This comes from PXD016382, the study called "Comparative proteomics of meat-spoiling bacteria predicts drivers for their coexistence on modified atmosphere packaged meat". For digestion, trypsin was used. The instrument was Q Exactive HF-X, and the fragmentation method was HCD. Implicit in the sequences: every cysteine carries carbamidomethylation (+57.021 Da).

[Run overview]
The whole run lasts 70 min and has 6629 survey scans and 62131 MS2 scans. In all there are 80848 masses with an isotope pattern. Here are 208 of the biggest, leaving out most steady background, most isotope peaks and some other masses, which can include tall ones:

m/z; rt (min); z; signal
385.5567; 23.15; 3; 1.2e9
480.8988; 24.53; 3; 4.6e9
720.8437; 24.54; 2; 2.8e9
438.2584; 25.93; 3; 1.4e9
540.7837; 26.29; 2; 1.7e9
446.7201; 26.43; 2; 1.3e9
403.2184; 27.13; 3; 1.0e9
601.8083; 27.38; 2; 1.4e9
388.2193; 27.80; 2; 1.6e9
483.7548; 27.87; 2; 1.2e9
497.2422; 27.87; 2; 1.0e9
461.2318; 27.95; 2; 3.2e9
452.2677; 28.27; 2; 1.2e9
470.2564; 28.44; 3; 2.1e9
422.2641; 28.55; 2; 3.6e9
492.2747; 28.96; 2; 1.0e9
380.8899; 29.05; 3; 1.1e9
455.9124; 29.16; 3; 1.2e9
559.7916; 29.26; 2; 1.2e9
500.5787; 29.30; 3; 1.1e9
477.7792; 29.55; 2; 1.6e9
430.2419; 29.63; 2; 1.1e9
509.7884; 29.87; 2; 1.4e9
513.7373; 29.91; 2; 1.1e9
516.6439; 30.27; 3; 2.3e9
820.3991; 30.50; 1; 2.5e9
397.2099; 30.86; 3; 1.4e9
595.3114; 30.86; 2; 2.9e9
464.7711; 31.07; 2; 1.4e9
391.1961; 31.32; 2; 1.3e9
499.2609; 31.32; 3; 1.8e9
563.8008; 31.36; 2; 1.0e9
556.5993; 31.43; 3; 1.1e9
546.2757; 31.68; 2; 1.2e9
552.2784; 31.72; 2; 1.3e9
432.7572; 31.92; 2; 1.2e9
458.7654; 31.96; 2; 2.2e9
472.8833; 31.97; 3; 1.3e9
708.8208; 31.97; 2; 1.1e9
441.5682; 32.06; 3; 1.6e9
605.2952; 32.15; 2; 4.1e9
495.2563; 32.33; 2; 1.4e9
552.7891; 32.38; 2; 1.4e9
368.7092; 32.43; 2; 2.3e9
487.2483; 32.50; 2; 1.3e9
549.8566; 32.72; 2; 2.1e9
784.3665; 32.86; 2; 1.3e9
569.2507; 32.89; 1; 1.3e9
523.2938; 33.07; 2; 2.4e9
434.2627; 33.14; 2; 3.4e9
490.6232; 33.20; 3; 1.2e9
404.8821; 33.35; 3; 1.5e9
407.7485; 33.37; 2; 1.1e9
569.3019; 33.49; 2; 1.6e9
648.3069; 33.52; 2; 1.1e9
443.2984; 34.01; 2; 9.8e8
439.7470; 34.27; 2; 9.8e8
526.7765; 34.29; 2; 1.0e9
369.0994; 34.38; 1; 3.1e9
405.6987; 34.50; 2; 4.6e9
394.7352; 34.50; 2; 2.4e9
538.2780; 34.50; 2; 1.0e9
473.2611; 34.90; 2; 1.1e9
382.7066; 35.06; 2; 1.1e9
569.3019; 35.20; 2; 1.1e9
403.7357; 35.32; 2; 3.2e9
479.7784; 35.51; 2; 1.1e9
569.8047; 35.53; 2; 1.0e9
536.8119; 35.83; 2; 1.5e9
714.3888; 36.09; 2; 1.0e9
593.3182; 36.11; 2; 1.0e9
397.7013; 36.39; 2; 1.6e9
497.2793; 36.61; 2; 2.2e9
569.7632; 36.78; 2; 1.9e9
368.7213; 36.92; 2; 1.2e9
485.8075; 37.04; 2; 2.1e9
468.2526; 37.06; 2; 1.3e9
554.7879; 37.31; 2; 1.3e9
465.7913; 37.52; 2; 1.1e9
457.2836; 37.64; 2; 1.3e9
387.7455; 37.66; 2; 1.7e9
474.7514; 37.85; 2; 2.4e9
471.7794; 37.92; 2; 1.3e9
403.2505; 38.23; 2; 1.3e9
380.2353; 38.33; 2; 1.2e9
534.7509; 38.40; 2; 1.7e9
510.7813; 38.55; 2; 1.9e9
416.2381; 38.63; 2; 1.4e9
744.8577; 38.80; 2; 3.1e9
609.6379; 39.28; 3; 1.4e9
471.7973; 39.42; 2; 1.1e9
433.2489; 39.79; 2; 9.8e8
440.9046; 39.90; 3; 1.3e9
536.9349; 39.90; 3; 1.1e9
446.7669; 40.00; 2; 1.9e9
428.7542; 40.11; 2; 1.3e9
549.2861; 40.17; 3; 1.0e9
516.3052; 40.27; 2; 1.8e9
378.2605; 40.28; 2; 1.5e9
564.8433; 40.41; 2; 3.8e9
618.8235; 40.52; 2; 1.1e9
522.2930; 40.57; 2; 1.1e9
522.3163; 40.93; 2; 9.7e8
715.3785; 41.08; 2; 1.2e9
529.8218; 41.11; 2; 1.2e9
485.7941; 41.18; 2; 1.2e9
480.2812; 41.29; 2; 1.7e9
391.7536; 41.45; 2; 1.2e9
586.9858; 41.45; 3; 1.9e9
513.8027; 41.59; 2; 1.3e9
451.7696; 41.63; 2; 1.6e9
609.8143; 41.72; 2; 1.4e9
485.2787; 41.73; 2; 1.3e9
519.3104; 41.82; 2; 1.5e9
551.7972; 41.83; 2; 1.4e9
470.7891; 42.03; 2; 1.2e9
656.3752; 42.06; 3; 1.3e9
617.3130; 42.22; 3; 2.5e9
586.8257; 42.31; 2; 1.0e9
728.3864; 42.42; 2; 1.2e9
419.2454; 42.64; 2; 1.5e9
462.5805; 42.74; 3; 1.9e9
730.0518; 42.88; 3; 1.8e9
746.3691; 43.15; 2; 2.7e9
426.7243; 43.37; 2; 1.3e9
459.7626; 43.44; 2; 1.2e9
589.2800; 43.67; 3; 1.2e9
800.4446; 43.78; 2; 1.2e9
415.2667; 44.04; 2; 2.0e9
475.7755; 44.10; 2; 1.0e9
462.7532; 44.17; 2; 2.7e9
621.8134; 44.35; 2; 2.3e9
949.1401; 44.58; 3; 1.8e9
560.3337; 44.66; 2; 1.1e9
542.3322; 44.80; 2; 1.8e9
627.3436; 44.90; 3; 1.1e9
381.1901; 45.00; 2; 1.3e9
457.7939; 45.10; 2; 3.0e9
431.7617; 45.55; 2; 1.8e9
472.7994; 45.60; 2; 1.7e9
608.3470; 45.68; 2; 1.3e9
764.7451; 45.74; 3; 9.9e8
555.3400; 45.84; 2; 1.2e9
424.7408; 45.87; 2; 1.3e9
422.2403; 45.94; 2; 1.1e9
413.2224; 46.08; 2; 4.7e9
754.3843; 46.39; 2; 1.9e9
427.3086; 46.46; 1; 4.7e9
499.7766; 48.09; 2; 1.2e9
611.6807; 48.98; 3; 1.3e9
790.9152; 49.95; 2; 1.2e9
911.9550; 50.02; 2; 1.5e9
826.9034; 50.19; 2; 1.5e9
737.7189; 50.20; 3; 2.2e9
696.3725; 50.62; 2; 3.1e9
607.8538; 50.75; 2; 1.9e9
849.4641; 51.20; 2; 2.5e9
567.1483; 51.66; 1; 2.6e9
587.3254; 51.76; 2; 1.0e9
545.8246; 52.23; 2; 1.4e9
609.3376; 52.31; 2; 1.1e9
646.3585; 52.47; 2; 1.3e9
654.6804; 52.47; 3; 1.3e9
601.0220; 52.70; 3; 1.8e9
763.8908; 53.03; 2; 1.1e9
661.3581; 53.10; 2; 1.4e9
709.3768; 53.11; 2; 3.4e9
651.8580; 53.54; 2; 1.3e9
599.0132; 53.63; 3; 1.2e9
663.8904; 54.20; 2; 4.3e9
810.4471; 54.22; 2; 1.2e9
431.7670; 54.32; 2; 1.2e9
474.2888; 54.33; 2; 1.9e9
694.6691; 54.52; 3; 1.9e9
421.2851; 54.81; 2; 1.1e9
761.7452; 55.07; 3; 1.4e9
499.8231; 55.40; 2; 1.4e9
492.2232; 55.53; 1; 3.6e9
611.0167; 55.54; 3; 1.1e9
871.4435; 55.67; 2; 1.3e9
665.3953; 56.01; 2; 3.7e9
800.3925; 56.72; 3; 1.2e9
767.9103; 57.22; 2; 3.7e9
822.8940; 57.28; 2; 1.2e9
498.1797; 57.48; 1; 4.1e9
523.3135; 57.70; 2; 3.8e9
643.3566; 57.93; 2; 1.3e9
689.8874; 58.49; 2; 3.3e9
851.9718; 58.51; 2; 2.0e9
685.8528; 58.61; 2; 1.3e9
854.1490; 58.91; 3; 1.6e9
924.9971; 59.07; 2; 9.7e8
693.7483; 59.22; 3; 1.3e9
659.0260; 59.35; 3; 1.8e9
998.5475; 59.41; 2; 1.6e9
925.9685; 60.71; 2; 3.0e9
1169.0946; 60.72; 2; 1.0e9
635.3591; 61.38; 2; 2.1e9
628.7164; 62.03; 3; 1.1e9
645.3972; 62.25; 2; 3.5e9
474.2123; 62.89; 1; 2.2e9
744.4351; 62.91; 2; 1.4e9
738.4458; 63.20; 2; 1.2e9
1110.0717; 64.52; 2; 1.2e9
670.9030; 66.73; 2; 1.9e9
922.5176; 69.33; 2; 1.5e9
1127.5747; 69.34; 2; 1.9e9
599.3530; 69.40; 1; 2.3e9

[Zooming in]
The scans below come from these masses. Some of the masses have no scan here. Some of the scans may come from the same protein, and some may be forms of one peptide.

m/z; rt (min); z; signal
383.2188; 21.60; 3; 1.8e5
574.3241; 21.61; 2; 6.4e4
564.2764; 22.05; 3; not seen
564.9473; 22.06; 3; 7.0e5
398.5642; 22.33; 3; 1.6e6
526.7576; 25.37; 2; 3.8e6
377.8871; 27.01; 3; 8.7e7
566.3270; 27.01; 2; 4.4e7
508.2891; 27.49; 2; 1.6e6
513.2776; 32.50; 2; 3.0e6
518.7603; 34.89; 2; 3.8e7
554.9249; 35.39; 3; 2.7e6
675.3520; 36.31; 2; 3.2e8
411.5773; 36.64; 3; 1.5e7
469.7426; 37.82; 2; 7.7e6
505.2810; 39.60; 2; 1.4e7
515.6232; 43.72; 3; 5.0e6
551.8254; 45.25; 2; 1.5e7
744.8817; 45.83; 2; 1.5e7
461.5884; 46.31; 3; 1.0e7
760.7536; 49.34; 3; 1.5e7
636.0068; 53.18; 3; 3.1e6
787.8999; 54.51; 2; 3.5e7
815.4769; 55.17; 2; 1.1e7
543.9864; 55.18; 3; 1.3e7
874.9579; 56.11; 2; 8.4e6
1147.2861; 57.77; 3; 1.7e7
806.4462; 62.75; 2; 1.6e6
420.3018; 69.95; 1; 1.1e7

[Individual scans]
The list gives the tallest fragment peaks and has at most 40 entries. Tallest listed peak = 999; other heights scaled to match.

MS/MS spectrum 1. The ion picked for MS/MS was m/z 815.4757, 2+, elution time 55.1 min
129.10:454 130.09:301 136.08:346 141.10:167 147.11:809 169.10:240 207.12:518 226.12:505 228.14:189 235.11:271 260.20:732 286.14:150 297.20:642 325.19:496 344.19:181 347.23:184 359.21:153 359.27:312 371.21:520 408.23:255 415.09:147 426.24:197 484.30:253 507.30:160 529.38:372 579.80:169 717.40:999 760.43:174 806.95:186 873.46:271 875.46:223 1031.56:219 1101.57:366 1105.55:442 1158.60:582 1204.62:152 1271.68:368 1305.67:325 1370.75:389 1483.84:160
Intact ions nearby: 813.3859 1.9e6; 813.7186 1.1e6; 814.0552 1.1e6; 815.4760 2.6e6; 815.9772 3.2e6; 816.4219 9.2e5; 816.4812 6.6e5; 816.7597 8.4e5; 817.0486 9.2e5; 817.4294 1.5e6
Annotated peaks:
147.11  y1
260.20  y2
359.27  y3
529.38  y5
371.21  b3
484.30  b4
873.46  b7
1101.57  b9
1158.60  b10
579.80  b10^2
1271.68  b11
1370.75  b12
1483.84  b13
129.10  y1-18
130.09  y1-17
286.14  IDG internal
136.08  imm(Y)
Suggested sequence: RVDLPYEIDGIVIK
Posterior probability: 99%
Other contenders: none found
Protein: DNA ligase (ligA, A0AAW9K8S4)

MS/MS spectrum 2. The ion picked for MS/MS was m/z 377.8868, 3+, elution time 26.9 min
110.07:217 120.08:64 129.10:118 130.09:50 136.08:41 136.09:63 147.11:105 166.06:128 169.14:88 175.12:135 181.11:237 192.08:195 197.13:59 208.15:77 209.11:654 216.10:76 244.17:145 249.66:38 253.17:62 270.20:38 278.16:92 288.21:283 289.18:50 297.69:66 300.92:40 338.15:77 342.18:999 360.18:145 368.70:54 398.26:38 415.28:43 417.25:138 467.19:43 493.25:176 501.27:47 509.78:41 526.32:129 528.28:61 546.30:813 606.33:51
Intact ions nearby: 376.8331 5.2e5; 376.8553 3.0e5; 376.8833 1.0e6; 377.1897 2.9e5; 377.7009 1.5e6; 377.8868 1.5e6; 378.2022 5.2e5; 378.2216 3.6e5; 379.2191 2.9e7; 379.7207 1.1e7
Annotated peaks:
147.11  y1
278.16  y2
493.25  y4
606.33  y5
509.78  y8^2
270.20  b2
398.26  b3
526.32  b4
129.10  y1-18
130.09  y1-17
501.27  y8-17^2
253.17  b2-17
Suggested sequence: IRQQLSQMK
Posterior probability: 90%
Other contenders: none found
Protein: Large ribosomal subunit protein bL35 (rpmI, A0AAW9JXS2)

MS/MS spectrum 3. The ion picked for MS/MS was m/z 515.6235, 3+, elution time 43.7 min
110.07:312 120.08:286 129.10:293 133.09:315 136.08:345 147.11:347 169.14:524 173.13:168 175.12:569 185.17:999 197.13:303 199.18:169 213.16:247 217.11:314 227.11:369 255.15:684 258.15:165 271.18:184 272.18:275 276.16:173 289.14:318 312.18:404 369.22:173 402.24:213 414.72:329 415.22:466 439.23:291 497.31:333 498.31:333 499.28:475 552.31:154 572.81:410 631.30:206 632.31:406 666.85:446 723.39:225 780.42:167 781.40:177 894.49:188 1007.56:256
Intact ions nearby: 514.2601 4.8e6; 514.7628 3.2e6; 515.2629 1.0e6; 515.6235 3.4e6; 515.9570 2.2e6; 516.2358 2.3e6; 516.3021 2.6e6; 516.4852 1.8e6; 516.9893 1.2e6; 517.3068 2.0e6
Annotated peaks:
147.11  y1
276.16  y2
439.23  y3
552.31  y4
780.42  y6
1007.56  y8
572.81  y9^2
666.85  y11^2
723.39  y12^2
213.16  b2
894.49  b8
129.10  y1-18
258.15  y2-18
185.17  a2
110.07  imm(H)
136.08  imm(Y)
Suggested sequence: VLSTHNIEVIYEK
Posterior probability: 99%
Other contenders: none found
Protein: DeoR/GlpR family DNA-binding transcription regulator (RAK27_03885, A0AAW9K3I5)

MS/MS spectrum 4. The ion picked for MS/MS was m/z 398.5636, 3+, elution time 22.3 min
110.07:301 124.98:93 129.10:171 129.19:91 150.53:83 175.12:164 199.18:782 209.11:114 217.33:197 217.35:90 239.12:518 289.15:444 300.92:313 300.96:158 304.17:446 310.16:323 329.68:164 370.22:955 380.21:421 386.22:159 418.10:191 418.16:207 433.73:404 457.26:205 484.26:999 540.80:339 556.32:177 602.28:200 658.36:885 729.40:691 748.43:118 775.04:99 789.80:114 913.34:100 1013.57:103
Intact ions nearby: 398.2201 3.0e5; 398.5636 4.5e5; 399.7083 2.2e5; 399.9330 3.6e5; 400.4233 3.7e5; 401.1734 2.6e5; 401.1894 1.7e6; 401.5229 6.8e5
Annotated peaks:
175.12  y1
658.36  y5
329.68  y5^2
729.40  y6
433.73  y7^2
484.26  y8^2
540.80  y9^2
199.18  a2
209.11  HA internal
239.12  TH internal
310.16  THA internal
110.07  imm(H)
Suggested sequence: LITHAPEKER
Posterior probability: 95%
Other contenders: none found
Protein: DeoR/GlpR family DNA-binding transcription regulator (RAK27_03885, A0AAW9K3I5)

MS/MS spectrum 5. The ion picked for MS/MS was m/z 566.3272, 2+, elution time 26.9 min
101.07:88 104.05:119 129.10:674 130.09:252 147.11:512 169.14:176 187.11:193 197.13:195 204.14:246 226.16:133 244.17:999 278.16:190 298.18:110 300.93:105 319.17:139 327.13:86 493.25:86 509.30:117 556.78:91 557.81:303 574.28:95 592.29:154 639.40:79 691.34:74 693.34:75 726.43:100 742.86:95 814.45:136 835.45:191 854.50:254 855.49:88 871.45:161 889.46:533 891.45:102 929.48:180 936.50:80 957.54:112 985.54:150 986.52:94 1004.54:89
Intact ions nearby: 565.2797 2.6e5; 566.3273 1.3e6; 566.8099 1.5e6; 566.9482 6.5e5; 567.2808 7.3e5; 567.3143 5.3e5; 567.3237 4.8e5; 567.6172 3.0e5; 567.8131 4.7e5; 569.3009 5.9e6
Same neutral mass as scan 2, at another charge and at about the same time. The peaks in common include that scan's y1, y2 and y4.
Annotated peaks:
147.11  y1
278.16  y2
493.25  y4
639.40  b5
726.43  b6
854.50  b7
985.54  b8
129.10  y1-18
130.09  y1-17
509.30  b4-17
957.54  a8
557.81  parent-17^2
101.07  imm(Q)
104.05  imm(M)
Suggested sequence: IRQQLSQMK
Posterior probability: 99%
Other contenders: none found
Protein: Large ribosomal subunit protein bL35 (rpmI, A0AAW9JXS2)

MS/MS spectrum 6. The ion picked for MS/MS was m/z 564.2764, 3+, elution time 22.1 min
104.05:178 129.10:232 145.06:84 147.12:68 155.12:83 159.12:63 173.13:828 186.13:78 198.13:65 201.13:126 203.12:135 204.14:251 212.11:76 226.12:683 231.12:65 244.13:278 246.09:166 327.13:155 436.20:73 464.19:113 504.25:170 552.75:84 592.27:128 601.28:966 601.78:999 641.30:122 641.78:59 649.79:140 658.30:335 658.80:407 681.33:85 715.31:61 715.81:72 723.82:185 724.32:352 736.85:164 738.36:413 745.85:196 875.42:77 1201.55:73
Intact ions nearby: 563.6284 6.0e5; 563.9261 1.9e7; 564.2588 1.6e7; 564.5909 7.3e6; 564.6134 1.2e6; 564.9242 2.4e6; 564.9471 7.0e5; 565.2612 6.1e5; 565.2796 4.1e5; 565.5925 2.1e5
Annotated peaks:
147.12  y1
681.33  y12^2
745.85  y13^2
201.13  b2
1201.55  b11
601.28  b11^2
129.10  y1-18
736.85  y13-18^2
592.27  b11-18^2
173.13  a2
601.78  b11^2 iso1
Suggested sequence: SIEGKEQDNAEQNTK
Posterior probability: 90%
Other contenders: none found
Protein: DUF4430 domain-containing protein (RAK27_03990, A0AAW9JWC7)
Probable co-eluting peptide: GSVMNPNDHPHGGGEGK (3+, m/z 563.93): b2 145.06, y2 204.14, b3 244.13, y6 504.25, y8 738.36, y9 875.42

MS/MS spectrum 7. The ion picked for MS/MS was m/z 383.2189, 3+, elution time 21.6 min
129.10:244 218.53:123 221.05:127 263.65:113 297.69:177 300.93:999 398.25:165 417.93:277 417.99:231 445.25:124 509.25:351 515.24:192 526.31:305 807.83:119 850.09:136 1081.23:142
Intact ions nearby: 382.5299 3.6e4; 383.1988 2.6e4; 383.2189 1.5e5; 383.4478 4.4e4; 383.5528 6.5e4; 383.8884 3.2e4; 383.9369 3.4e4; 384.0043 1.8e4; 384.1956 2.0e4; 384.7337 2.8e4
Against scan 2, the neutral mass is about 16.00 Da heavier. The peaks in common include scan 2's b3 and b4. Shifted by that mass: scan 2's y4 to 509.25.
Annotated peaks:
509.25  y4
398.25  b3
526.31  b4
263.65  b4^2
Suggested sequence: IRQQLSQM(ox)K
Posterior probability: 90%
Other contenders: none found
Protein: Large ribosomal subunit protein bL35 (rpmI, A0AAW9JXS2)

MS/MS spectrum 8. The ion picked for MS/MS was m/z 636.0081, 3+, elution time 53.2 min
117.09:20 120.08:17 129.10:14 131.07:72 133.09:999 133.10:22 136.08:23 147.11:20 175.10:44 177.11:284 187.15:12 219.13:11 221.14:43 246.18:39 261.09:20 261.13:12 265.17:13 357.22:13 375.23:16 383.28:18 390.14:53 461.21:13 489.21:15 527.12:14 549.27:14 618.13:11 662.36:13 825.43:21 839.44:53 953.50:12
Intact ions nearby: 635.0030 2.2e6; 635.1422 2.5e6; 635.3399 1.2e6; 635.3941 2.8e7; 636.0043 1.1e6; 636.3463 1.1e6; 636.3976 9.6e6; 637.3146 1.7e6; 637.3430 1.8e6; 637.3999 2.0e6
Annotated peaks:
147.11  y1
549.27  y4
662.36  y5
825.43  y6
383.28  b3
839.44  b7
129.10  y1-18
136.08  imm(Y)
Suggested sequence: RLLPDEDIQYICELK selected as M+1
Posterior probability: 90%
Other contenders: none found
Protein: DNA ligase (ligA, A0AAW9K8S4)

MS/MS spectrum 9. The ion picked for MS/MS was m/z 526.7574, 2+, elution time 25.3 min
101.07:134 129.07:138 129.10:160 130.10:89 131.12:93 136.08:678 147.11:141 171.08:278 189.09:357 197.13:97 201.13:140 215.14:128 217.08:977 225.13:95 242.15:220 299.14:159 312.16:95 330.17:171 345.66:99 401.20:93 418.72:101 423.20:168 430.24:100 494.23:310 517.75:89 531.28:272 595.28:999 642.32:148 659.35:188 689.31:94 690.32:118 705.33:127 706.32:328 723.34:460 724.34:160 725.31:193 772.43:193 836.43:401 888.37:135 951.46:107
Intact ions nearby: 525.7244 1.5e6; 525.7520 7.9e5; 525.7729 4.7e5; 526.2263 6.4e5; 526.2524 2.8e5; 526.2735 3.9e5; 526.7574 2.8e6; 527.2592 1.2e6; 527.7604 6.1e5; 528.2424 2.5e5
Annotated peaks:
147.11  y1
423.20  y3
494.23  y4
595.28  y5
723.34  y6
836.43  y7
418.72  y7^2
951.46  y8
217.08  b2
330.17  b3
129.10  y1-18
430.24  y4-64
531.28  y5-64
659.35  y6-64
705.33  y6-18
706.32  y6-17
772.43  y7-64
312.16  b3-18
189.09  a2
517.75  parent-18^2
242.15  LQ internal
101.07  imm(Q)
Suggested sequence: TDLQTAM(ox)EK
Posterior probability: 99%
Other contenders: none found
Protein: DUF4430 domain-containing protein (RAK27_03990, A0AAW9JWC7)

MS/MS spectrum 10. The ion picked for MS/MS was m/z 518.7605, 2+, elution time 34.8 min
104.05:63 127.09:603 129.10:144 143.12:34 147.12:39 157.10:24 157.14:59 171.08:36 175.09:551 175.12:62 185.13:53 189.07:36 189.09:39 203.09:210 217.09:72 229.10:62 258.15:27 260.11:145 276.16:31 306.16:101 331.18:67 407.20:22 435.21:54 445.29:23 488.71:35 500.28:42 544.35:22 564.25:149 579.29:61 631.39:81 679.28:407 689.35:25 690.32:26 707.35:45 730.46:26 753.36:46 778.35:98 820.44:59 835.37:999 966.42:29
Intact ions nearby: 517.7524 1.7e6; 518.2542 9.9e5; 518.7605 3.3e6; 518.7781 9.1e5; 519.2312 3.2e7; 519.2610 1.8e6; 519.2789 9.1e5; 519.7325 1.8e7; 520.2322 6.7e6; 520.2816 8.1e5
Relative to scan 9, the neutral mass is about 15.99 Da lighter. Shared peaks include scan 9's b2 and y1. Moved by the same mass: that scan's y3 to 407.20, y5 to 579.29, y6 to 707.35, y7 to 820.44.
Annotated peaks:
147.12  y1
276.16  y2
407.20  y3
579.29  y5
707.35  y6
820.44  y7
217.09  b2
129.10  y1-18
258.15  y2-18
690.32  y6-17
189.09  a2
104.05  imm(M)
Suggested sequence: TDLQTAMEK
Posterior probability: 90%
Other contenders: none found
Protein: DUF4430 domain-containing protein (RAK27_03990, A0AAW9JWC7)
Probable co-eluting peptide: AMGVDEEMR (2+, m/z 519.23): y1 175.12, b2 203.09, b3 260.11, y2 306.16, y3 435.21, y4 564.25, y5 679.28, y6 778.35, y7 835.37, y8 966.42

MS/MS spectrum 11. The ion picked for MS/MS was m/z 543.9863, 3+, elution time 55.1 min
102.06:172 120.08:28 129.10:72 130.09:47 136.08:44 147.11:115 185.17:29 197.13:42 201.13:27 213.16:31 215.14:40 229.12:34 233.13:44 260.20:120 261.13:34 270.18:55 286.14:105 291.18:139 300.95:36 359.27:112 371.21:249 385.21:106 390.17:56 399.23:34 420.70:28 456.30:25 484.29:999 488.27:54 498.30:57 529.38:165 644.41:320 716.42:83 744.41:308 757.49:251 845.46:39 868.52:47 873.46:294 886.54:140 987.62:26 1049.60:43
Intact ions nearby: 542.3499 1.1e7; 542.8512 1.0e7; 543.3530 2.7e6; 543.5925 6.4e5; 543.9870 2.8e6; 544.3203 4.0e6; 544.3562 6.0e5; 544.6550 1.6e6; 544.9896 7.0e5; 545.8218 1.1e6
The same neutral mass as scan 1, in a different charge state and at about the same time. The peaks in common include that scan's b3, b4, b7, y1, y2, y3 and y5.
Annotated peaks:
147.11  y1
260.20  y2
359.27  y3
529.38  y5
644.41  y6
757.49  y7
886.54  y8
1049.60  y9
371.21  b3
484.29  b4
291.18  b5^2
744.41  b6
873.46  b7
129.10  y1-18
130.09  y1-17
868.52  y8-18
120.08  b2-17^2
456.30  a4
716.42  a6
185.17  IV-28 internal
201.13  DL-28 internal
213.16  IV internal
229.12  DL internal
233.13  PY-28 internal
261.13  PY internal
270.18  GIV internal
286.14  IDG internal
385.21  DGIV internal
390.17  PYE internal
399.23  IDGI internal
102.06  imm(E)
136.08  imm(Y)
Suggested sequence: RVDLPYEIDGIVIK
Posterior probability: 99%
Other contenders: none found
Protein: DNA ligase (ligA, A0AAW9K8S4)

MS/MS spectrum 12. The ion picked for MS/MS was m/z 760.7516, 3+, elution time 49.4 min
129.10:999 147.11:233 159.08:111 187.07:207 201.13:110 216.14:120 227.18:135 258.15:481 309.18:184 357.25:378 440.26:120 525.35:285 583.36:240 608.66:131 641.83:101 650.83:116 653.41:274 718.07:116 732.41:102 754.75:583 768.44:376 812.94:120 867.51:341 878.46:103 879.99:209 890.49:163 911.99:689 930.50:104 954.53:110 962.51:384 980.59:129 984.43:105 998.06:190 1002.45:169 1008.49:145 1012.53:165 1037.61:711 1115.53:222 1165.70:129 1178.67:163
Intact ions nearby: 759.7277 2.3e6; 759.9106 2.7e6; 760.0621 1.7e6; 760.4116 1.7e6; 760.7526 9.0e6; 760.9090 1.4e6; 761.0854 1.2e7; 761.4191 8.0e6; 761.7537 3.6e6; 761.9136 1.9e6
Annotated peaks:
732.41  y7
1178.67  y11
812.94  y15^2
911.99  y17^2
962.51  y18^2
159.08  b2
258.15  b3
879.99  y17-64^2
440.26  b5-18
754.75  parent-18^3
Suggested sequence: TGVVTPTAIM(ox)DPVHLAGTTVQR
Posterior probability: 90%
Other contenders: none found
Protein: DNA ligase (ligA, A0AAW9K8S4)

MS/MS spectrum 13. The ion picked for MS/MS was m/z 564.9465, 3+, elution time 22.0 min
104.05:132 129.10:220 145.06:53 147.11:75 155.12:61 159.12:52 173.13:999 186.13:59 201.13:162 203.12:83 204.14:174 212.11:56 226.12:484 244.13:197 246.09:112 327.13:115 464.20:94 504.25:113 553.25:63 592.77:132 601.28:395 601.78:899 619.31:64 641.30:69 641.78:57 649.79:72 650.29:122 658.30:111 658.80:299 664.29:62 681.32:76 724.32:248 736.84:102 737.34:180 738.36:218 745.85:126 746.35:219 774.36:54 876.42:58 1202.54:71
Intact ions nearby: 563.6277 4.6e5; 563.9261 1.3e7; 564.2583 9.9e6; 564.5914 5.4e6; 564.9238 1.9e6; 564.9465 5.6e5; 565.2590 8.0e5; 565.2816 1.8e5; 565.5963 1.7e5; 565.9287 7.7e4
Annotated peaks:
147.11  y1
619.31  y5
681.32  y12^2
745.85  y13^2
201.13  b2
601.28  b11^2
129.10  y1-18
736.84  y13-18^2
737.34  y13-17^2
173.13  a2
601.78  b11^2 iso1
746.35  y13^2 iso1
Suggested sequence: SIEGKEQDNAEQNTK selected as M+2
Posterior probability: 80%
Other contenders: none found
Protein: DUF4430 domain-containing protein (RAK27_03990, A0AAW9JWC7), if the peptide is right

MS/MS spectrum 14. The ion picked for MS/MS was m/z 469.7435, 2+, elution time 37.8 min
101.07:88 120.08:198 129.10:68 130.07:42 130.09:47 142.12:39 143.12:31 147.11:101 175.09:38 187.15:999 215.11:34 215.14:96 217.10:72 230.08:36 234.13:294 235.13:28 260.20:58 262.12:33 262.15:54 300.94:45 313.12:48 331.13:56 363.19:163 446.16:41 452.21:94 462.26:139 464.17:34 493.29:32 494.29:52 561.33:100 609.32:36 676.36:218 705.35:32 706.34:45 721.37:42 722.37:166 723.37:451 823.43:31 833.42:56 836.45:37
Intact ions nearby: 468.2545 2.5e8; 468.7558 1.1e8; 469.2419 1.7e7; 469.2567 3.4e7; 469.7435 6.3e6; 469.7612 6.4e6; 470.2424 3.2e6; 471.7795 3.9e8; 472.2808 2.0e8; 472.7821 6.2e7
Annotated peaks:
147.11  y1
363.19  y3
462.26  y4
561.33  y5
676.36  y6
823.43  y7
262.12  b2
129.10  y1-18
130.09  y1-17
234.13  a2
120.08  imm(F)
Suggested sequence: NFDVVTDK selected as M+1
Posterior probability: 99%
Other contenders: none found
Protein: DUF4430 domain-containing protein (RAK27_03990, A0AAW9JWC7)

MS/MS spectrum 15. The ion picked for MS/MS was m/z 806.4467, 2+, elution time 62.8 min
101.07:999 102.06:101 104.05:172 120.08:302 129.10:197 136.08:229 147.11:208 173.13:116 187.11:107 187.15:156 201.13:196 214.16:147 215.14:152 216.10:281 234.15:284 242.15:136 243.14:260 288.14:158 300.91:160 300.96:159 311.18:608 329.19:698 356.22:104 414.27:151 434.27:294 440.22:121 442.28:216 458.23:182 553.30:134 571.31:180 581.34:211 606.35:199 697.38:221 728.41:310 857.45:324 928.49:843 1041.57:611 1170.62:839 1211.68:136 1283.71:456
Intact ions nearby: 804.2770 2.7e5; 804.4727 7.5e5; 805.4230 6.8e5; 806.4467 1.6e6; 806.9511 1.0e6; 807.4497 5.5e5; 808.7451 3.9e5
Annotated peaks:
147.11  y1
234.15  y2
434.27  y4
728.41  y6
857.45  y7
928.49  y8
1041.57  y9
1170.62  y10
1283.71  y11
201.13  b2
329.19  b3
571.31  b5
129.10  y1-18
697.38  y12-18^2
311.18  b3-18
553.30  b5-18
173.13  a2
214.16  QI-28 internal
215.14  IE-28 internal
216.10  SQ internal
242.15  QI internal
243.14  IE internal
356.22  IEI internal
458.23  SQIE internal
101.07  imm(Q)
102.06  imm(E)
120.08  imm(F)
Suggested sequence: LSQIEIAEFFSISK
Posterior probability: 99%
Other contenders: none found
Protein: DeoR/GlpR family DNA-binding transcription regulator (RAK27_03885, A0AAW9K3I5)

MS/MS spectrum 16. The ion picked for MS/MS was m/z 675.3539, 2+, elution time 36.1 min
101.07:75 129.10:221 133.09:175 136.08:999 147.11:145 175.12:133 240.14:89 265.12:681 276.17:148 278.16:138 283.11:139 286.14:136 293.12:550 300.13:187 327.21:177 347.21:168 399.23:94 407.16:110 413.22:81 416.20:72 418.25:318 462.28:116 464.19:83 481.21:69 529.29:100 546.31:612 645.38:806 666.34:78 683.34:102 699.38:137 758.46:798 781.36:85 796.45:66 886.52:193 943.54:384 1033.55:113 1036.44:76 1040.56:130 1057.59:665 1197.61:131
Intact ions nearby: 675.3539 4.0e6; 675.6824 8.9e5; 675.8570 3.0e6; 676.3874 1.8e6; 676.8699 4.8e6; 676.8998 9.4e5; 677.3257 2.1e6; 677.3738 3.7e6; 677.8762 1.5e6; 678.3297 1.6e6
Annotated peaks:
175.12  y1
276.17  y2
347.21  y3
418.25  y4
546.31  y5
645.38  y6
758.46  y7
886.52  y8
943.54  y9
1057.59  y10
293.12  b2
407.16  b3
464.19  b4
1040.56  y10-17
265.12  a2
666.34  parent-18^2
300.13  NGQ internal
413.22  NGQL internal
101.07  imm(Q)
136.08  imm(Y)
Suggested sequence: YENGQLVQAATR
Posterior probability: 99%
Other contenders: none found
Protein: DNA ligase (ligA, A0AAW9K8S4)

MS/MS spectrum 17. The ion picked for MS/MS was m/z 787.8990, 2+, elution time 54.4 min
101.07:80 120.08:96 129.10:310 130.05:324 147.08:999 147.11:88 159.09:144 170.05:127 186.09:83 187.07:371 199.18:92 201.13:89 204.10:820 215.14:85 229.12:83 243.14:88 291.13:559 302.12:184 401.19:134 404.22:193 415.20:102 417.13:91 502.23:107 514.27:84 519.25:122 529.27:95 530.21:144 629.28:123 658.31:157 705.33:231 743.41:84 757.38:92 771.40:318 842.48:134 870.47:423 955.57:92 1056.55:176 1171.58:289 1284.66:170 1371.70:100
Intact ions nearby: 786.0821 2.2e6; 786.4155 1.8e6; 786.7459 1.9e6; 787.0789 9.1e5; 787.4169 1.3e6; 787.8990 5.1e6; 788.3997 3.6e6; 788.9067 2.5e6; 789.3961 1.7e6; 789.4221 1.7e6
Annotated peaks:
147.08  y1
204.10  y2
291.13  y3
404.22  y4
519.25  y5
705.33  y6
529.27  b5
658.31  b6
771.40  b7
870.47  b8
1056.55  b9
1171.58  b10
1284.66  b11
1371.70  b12
130.05  y1-17
186.09  y2-18
187.07  y2-17
743.41  a7
201.13  LS internal
215.14  EI-28 internal
229.12  DL internal
243.14  EI internal
302.12  WD internal
401.19  VWD internal
415.20  WDL internal
417.13  DGDE internal
514.27  IVWD internal
101.07  imm(Q)
159.09  imm(W)
Suggested sequence: LKDGDEIVWDLSGQ
Posterior probability: 98%
Other contenders: none found
Protein: DUF4430 domain-containing protein (RAK27_03990, A0AAW9JWC7)

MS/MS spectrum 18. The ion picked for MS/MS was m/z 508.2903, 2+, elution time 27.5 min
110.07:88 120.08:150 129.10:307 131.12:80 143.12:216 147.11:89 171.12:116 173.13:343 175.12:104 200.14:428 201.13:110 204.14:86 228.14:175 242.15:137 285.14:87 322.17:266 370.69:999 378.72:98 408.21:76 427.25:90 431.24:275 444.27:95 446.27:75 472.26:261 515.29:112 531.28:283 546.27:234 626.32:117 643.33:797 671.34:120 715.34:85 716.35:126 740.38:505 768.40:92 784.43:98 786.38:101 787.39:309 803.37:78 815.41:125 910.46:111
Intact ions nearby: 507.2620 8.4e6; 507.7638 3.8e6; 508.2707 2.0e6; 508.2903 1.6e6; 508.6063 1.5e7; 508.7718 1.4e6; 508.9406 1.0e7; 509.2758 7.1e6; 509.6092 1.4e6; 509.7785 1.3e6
Annotated peaks: no assignments
Suggested sequence: no reliable match

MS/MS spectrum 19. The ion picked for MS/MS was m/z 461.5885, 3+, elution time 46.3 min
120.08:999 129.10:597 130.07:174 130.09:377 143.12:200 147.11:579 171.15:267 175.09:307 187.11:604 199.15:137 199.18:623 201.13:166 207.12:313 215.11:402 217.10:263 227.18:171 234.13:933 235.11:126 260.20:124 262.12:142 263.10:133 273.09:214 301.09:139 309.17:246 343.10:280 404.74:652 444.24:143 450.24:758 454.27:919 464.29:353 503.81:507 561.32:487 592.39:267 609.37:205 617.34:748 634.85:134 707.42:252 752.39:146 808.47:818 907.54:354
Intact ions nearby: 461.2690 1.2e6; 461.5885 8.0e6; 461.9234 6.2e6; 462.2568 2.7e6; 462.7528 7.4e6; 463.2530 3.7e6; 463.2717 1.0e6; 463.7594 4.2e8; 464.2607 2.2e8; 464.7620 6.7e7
Annotated peaks:
147.11  y1
260.20  y2
464.29  y4
592.39  y5
707.42  y6
808.47  y7
404.74  y7^2
907.54  y8
454.27  y8^2
503.81  y9^2
561.32  y10^2
634.85  y11^2
262.12  b2
129.10  y1-18
130.09  y1-17
234.13  a2
171.15  VV-28 internal
187.11  DV-28 internal
199.15  VV internal
201.13  VT internal
215.11  DV internal
263.10  FD internal
120.08  imm(F)
Suggested sequence: NFDVVTDKGFIK
Posterior probability: 99%
Other contenders: none found
Protein: DUF4430 domain-containing protein (RAK27_03990, A0AAW9JWC7)

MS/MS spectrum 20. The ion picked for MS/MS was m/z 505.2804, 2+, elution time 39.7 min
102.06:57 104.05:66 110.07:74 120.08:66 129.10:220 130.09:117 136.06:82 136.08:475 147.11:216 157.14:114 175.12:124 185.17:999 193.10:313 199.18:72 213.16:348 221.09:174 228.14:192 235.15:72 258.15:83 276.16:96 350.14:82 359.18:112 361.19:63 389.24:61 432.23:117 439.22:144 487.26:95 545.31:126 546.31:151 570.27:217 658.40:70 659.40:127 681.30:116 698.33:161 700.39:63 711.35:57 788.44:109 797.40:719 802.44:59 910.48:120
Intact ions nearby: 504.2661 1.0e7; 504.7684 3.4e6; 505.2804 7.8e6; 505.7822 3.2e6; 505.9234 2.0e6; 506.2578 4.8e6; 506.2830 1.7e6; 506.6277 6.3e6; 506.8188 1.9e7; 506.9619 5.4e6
Annotated peaks:
147.11  y1
276.16  y2
439.22  y3
570.27  y4
698.33  y5
797.40  y6
910.48  y7
213.16  b2
129.10  y1-18
130.09  y1-17
258.15  y2-18
681.30  y5-17
185.17  a2
228.14  VQ internal
359.18  VQM internal
102.06  imm(E)
104.05  imm(M)
136.08  imm(Y)
Suggested sequence: VIVQMYEK
Posterior probability: 99%
Other contenders: none found
Protein: DNA ligase (ligA, A0AAW9K8S4)

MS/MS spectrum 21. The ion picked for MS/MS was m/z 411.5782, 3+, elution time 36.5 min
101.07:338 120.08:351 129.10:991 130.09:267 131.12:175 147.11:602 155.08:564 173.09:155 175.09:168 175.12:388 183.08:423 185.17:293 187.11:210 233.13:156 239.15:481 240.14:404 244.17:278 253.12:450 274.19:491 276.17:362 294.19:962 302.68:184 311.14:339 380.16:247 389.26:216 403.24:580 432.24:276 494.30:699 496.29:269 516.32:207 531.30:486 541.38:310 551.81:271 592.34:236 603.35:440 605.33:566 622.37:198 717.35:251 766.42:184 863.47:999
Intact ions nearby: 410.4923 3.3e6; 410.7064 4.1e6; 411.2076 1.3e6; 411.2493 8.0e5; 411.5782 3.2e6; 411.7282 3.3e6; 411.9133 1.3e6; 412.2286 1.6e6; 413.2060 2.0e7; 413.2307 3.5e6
Annotated peaks:
175.12  y1
274.19  y2
403.24  y3
516.32  y4
603.35  y5
766.42  y6
863.47  y7
432.24  y7^2
496.29  y8^2
551.81  y9-17^2
101.07  imm(Q)
Suggested sequence: LQKPYSIEVR
Posterior probability: 99%
Other contenders: none found
Protein: DNA ligase (ligA, A0AAW9K8S4)

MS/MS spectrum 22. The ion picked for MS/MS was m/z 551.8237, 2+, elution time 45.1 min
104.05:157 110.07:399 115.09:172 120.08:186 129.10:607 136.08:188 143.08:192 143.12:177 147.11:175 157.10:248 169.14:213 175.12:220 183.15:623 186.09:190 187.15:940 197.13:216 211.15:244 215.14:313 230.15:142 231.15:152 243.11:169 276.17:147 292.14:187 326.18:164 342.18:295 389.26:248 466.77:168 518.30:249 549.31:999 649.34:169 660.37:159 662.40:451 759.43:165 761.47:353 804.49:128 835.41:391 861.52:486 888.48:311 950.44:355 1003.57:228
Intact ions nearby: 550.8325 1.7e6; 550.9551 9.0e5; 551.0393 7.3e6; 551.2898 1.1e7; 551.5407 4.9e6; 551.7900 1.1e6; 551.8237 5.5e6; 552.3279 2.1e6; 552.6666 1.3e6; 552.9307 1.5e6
Annotated peaks:
147.11  y1
549.31  y5
662.40  y6
761.47  y7
1003.57  y10
157.10  b2
342.18  b4
230.15  y2-18
129.10  a2
243.11  GGQ internal
120.08  imm(F)
Suggested sequence: VGGQVLPGFTK
Posterior probability: 99%
Other contenders: none found
Protein: DNA ligase (ligA, A0AAW9K8S4)

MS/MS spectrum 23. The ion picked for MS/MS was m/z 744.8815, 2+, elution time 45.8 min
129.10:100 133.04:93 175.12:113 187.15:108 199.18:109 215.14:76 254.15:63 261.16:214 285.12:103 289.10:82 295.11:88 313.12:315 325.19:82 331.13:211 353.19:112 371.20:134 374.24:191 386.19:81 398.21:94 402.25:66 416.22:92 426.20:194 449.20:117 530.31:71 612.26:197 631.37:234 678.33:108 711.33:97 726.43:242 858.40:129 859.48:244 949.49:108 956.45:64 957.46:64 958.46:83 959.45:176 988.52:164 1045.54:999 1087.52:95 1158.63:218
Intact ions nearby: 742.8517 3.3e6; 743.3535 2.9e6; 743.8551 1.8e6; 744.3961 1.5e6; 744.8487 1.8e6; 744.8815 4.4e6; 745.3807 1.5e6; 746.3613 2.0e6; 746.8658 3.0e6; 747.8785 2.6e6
Annotated peaks:
175.12  y1
402.25  y3
530.31  y4
631.37  y5
859.48  y7
988.52  y8
1045.54  y9
1158.63  y10
331.13  b4
858.40  b9
959.45  b10
1087.52  b11
726.43  y6-18
313.12  b4-18
426.20  b5-18
612.26  b7-18
187.15  TI-28 internal
215.14  TI internal
Suggested sequence: GDGTIGEDITQNIR
Posterior probability: 99%
Other contenders: none found
Protein: DNA ligase (ligA, A0AAW9K8S4)

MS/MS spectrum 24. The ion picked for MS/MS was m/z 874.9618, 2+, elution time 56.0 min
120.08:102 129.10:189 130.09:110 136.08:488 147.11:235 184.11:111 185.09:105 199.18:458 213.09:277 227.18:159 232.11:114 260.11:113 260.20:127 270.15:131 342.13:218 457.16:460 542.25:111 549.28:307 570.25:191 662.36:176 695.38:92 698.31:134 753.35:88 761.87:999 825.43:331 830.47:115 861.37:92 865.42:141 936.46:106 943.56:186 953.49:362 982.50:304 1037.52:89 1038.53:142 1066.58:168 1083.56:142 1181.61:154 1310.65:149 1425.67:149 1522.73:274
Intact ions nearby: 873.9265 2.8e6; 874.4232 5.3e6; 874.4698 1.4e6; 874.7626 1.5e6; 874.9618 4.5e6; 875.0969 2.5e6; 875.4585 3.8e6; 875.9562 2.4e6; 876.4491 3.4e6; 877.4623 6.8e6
Annotated peaks:
147.11  y1
260.20  y2
549.28  y4
662.36  y5
825.43  y6
953.49  y7
1066.58  y8
1181.61  y9
1310.65  y10
1425.67  y11
1522.73  y12
761.87  y12^2
227.18  b2
129.10  y1-18
130.09  y1-17
936.46  y7-17
753.35  y12-17^2
199.18  a2
185.09  PD-28 internal
213.09  PD internal
342.13  PDE internal
457.16  PDED internal
570.25  PDEDI internal
698.31  PDEDIQ internal
136.08  imm(Y)
Suggested sequence: LLPDEDIQYICELK
Posterior probability: 90%
Other contenders: none found
Protein: DNA ligase (ligA, A0AAW9K8S4)

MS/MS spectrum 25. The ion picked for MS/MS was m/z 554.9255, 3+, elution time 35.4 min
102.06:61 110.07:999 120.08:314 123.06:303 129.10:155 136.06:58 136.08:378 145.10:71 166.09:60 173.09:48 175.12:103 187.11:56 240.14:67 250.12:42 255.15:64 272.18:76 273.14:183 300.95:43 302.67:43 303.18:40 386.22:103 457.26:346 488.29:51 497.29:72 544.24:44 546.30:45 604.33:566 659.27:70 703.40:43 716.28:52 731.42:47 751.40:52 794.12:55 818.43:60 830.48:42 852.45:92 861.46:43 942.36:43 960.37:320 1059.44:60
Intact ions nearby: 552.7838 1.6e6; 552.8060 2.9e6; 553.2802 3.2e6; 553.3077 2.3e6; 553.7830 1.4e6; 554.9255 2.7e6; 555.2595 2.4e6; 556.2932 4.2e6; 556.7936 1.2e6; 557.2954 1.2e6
Annotated peaks:
175.12  y1
272.18  y2
386.22  y3
457.26  y4
604.33  y5
302.67  y5^2
703.40  y6
818.43  y7
544.24  b4
659.27  b5
960.37  b8
1059.44  b9
255.15  y2-17
942.36  b8-18
102.06  a1
120.08  imm(F)
Suggested sequence: EREEN(deam)GEDVFANPR
Posterior probability: 98%
Other contenders: none found
Protein: DNA ligase (ligA, A0AAW9K8S4)

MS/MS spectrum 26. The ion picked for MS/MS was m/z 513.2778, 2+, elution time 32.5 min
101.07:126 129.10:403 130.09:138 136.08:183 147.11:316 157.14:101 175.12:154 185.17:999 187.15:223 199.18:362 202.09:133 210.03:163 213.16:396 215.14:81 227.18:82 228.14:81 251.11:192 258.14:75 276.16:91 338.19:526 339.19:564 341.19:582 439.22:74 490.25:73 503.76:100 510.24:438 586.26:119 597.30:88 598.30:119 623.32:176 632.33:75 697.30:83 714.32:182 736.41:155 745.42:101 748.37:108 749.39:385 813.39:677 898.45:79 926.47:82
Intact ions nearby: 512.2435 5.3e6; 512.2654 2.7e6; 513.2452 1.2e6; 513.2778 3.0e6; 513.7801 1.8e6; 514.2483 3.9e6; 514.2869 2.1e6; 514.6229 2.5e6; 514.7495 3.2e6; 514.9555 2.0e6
Relative to scan 20, the neutral mass is about 15.99 Da heavier. Recurring here: scan 20's b2, y1, y2 and y3. Moved by the same mass: that scan's y4 to 586.26, y5 to 714.32, y6 to 813.39, y7 to 926.47.
Annotated peaks:
147.11  y1
276.16  y2
439.22  y3
586.26  y4
714.32  y5
813.39  y6
926.47  y7
213.16  b2
129.10  y1-18
130.09  y1-17
258.14  y2-18
697.30  y5-17
749.39  y6-64
185.17  a2
101.07  imm(Q)
136.08  imm(Y)
Suggested sequence: VIVQM(ox)YEK
Posterior probability: 99%
Other contenders: none found
Protein: DNA ligase (ligA, A0AAW9K8S4)

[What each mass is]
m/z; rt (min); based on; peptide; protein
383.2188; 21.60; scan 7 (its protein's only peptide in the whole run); IRQQLSQM(ox)K; rpmI (rests on one peptide)
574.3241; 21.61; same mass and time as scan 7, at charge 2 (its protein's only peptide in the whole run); IRQQLSQM(ox)K; rpmI (rests on one peptide)
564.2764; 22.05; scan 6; SIEGKEQDNAEQNTK; DUF4430 domain-containing protein (A0AAW9JWC7)
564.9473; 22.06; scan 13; SIEGKEQDNAEQNTK selected as M+2 (uncertain); DUF4430 domain-containing protein (A0AAW9JWC7), if the peptide is right
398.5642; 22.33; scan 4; LITHAPEKER; DeoR/GlpR family DNA-binding transcription regulator (A0AAW9K3I5)
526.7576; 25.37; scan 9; TDLQTAM(ox)EK; DUF4430 domain-containing protein (A0AAW9JWC7)
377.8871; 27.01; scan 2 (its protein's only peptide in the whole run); IRQQLSQMK; rpmI (rests on one peptide)
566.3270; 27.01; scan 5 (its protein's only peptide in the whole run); IRQQLSQMK; rpmI (rests on one peptide)
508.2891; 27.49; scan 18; not assigned; -
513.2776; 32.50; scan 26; VIVQM(ox)YEK; ligA
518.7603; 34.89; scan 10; TDLQTAMEK; DUF4430 domain-containing protein (A0AAW9JWC7)
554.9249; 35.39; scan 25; EREEN(deam)GEDVFANPR; ligA
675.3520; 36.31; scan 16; YENGQLVQAATR; ligA
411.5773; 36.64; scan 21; LQKPYSIEVR; ligA
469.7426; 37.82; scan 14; NFDVVTDK selected as M+1; DUF4430 domain-containing protein (A0AAW9JWC7)
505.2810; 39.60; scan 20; VIVQMYEK; ligA
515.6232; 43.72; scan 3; VLSTHNIEVIYEK; DeoR/GlpR family DNA-binding transcription regulator (A0AAW9K3I5)
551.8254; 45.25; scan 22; VGGQVLPGFTK; ligA
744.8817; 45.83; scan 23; GDGTIGEDITQNIR; ligA
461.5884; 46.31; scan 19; NFDVVTDKGFIK; DUF4430 domain-containing protein (A0AAW9JWC7)
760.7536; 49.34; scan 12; TGVVTPTAIM(ox)DPVHLAGTTVQR; ligA
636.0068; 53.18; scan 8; RLLPDEDIQYICELK selected as M+1; ligA
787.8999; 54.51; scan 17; LKDGDEIVWDLSGQ; DUF4430 domain-containing protein (A0AAW9JWC7)
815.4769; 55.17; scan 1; RVDLPYEIDGIVIK; ligA
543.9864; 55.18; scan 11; RVDLPYEIDGIVIK; ligA
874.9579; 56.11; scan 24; LLPDEDIQYICELK; ligA
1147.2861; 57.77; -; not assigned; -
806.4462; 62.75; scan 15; LSQIEIAEFFSISK; DeoR/GlpR family DNA-binding transcription regulator (A0AAW9K3I5)
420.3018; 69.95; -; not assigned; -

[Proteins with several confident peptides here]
- Scans 1, 8, 11, 12, 16, 20, 21, 22, 23, 24, 25 and 26: 10 peptides of DNA ligase (ligA, A0AAW9K8S4). These scans cover residues 68-78, 106-120, 130-155, 164-173, 189-202, 278-291, 335-356 and 458-465 of its 678 residues.
- Scans 3, 4 and 15: 3 peptides of DeoR/GlpR family DNA-binding transcription regulator (RAK27_03885, A0AAW9K3I5). These scans cover residues 20-33, 72-81 and 241-253 of its 258 residues.
- Scans 6, 9, 10, 14, 17 and 19: 5 peptides of DUF4430 domain-containing protein (RAK27_03990, A0AAW9JWC7). These scans cover residues 62-97 and 119-132 of its 132 residues. Scan 13 may belong here too.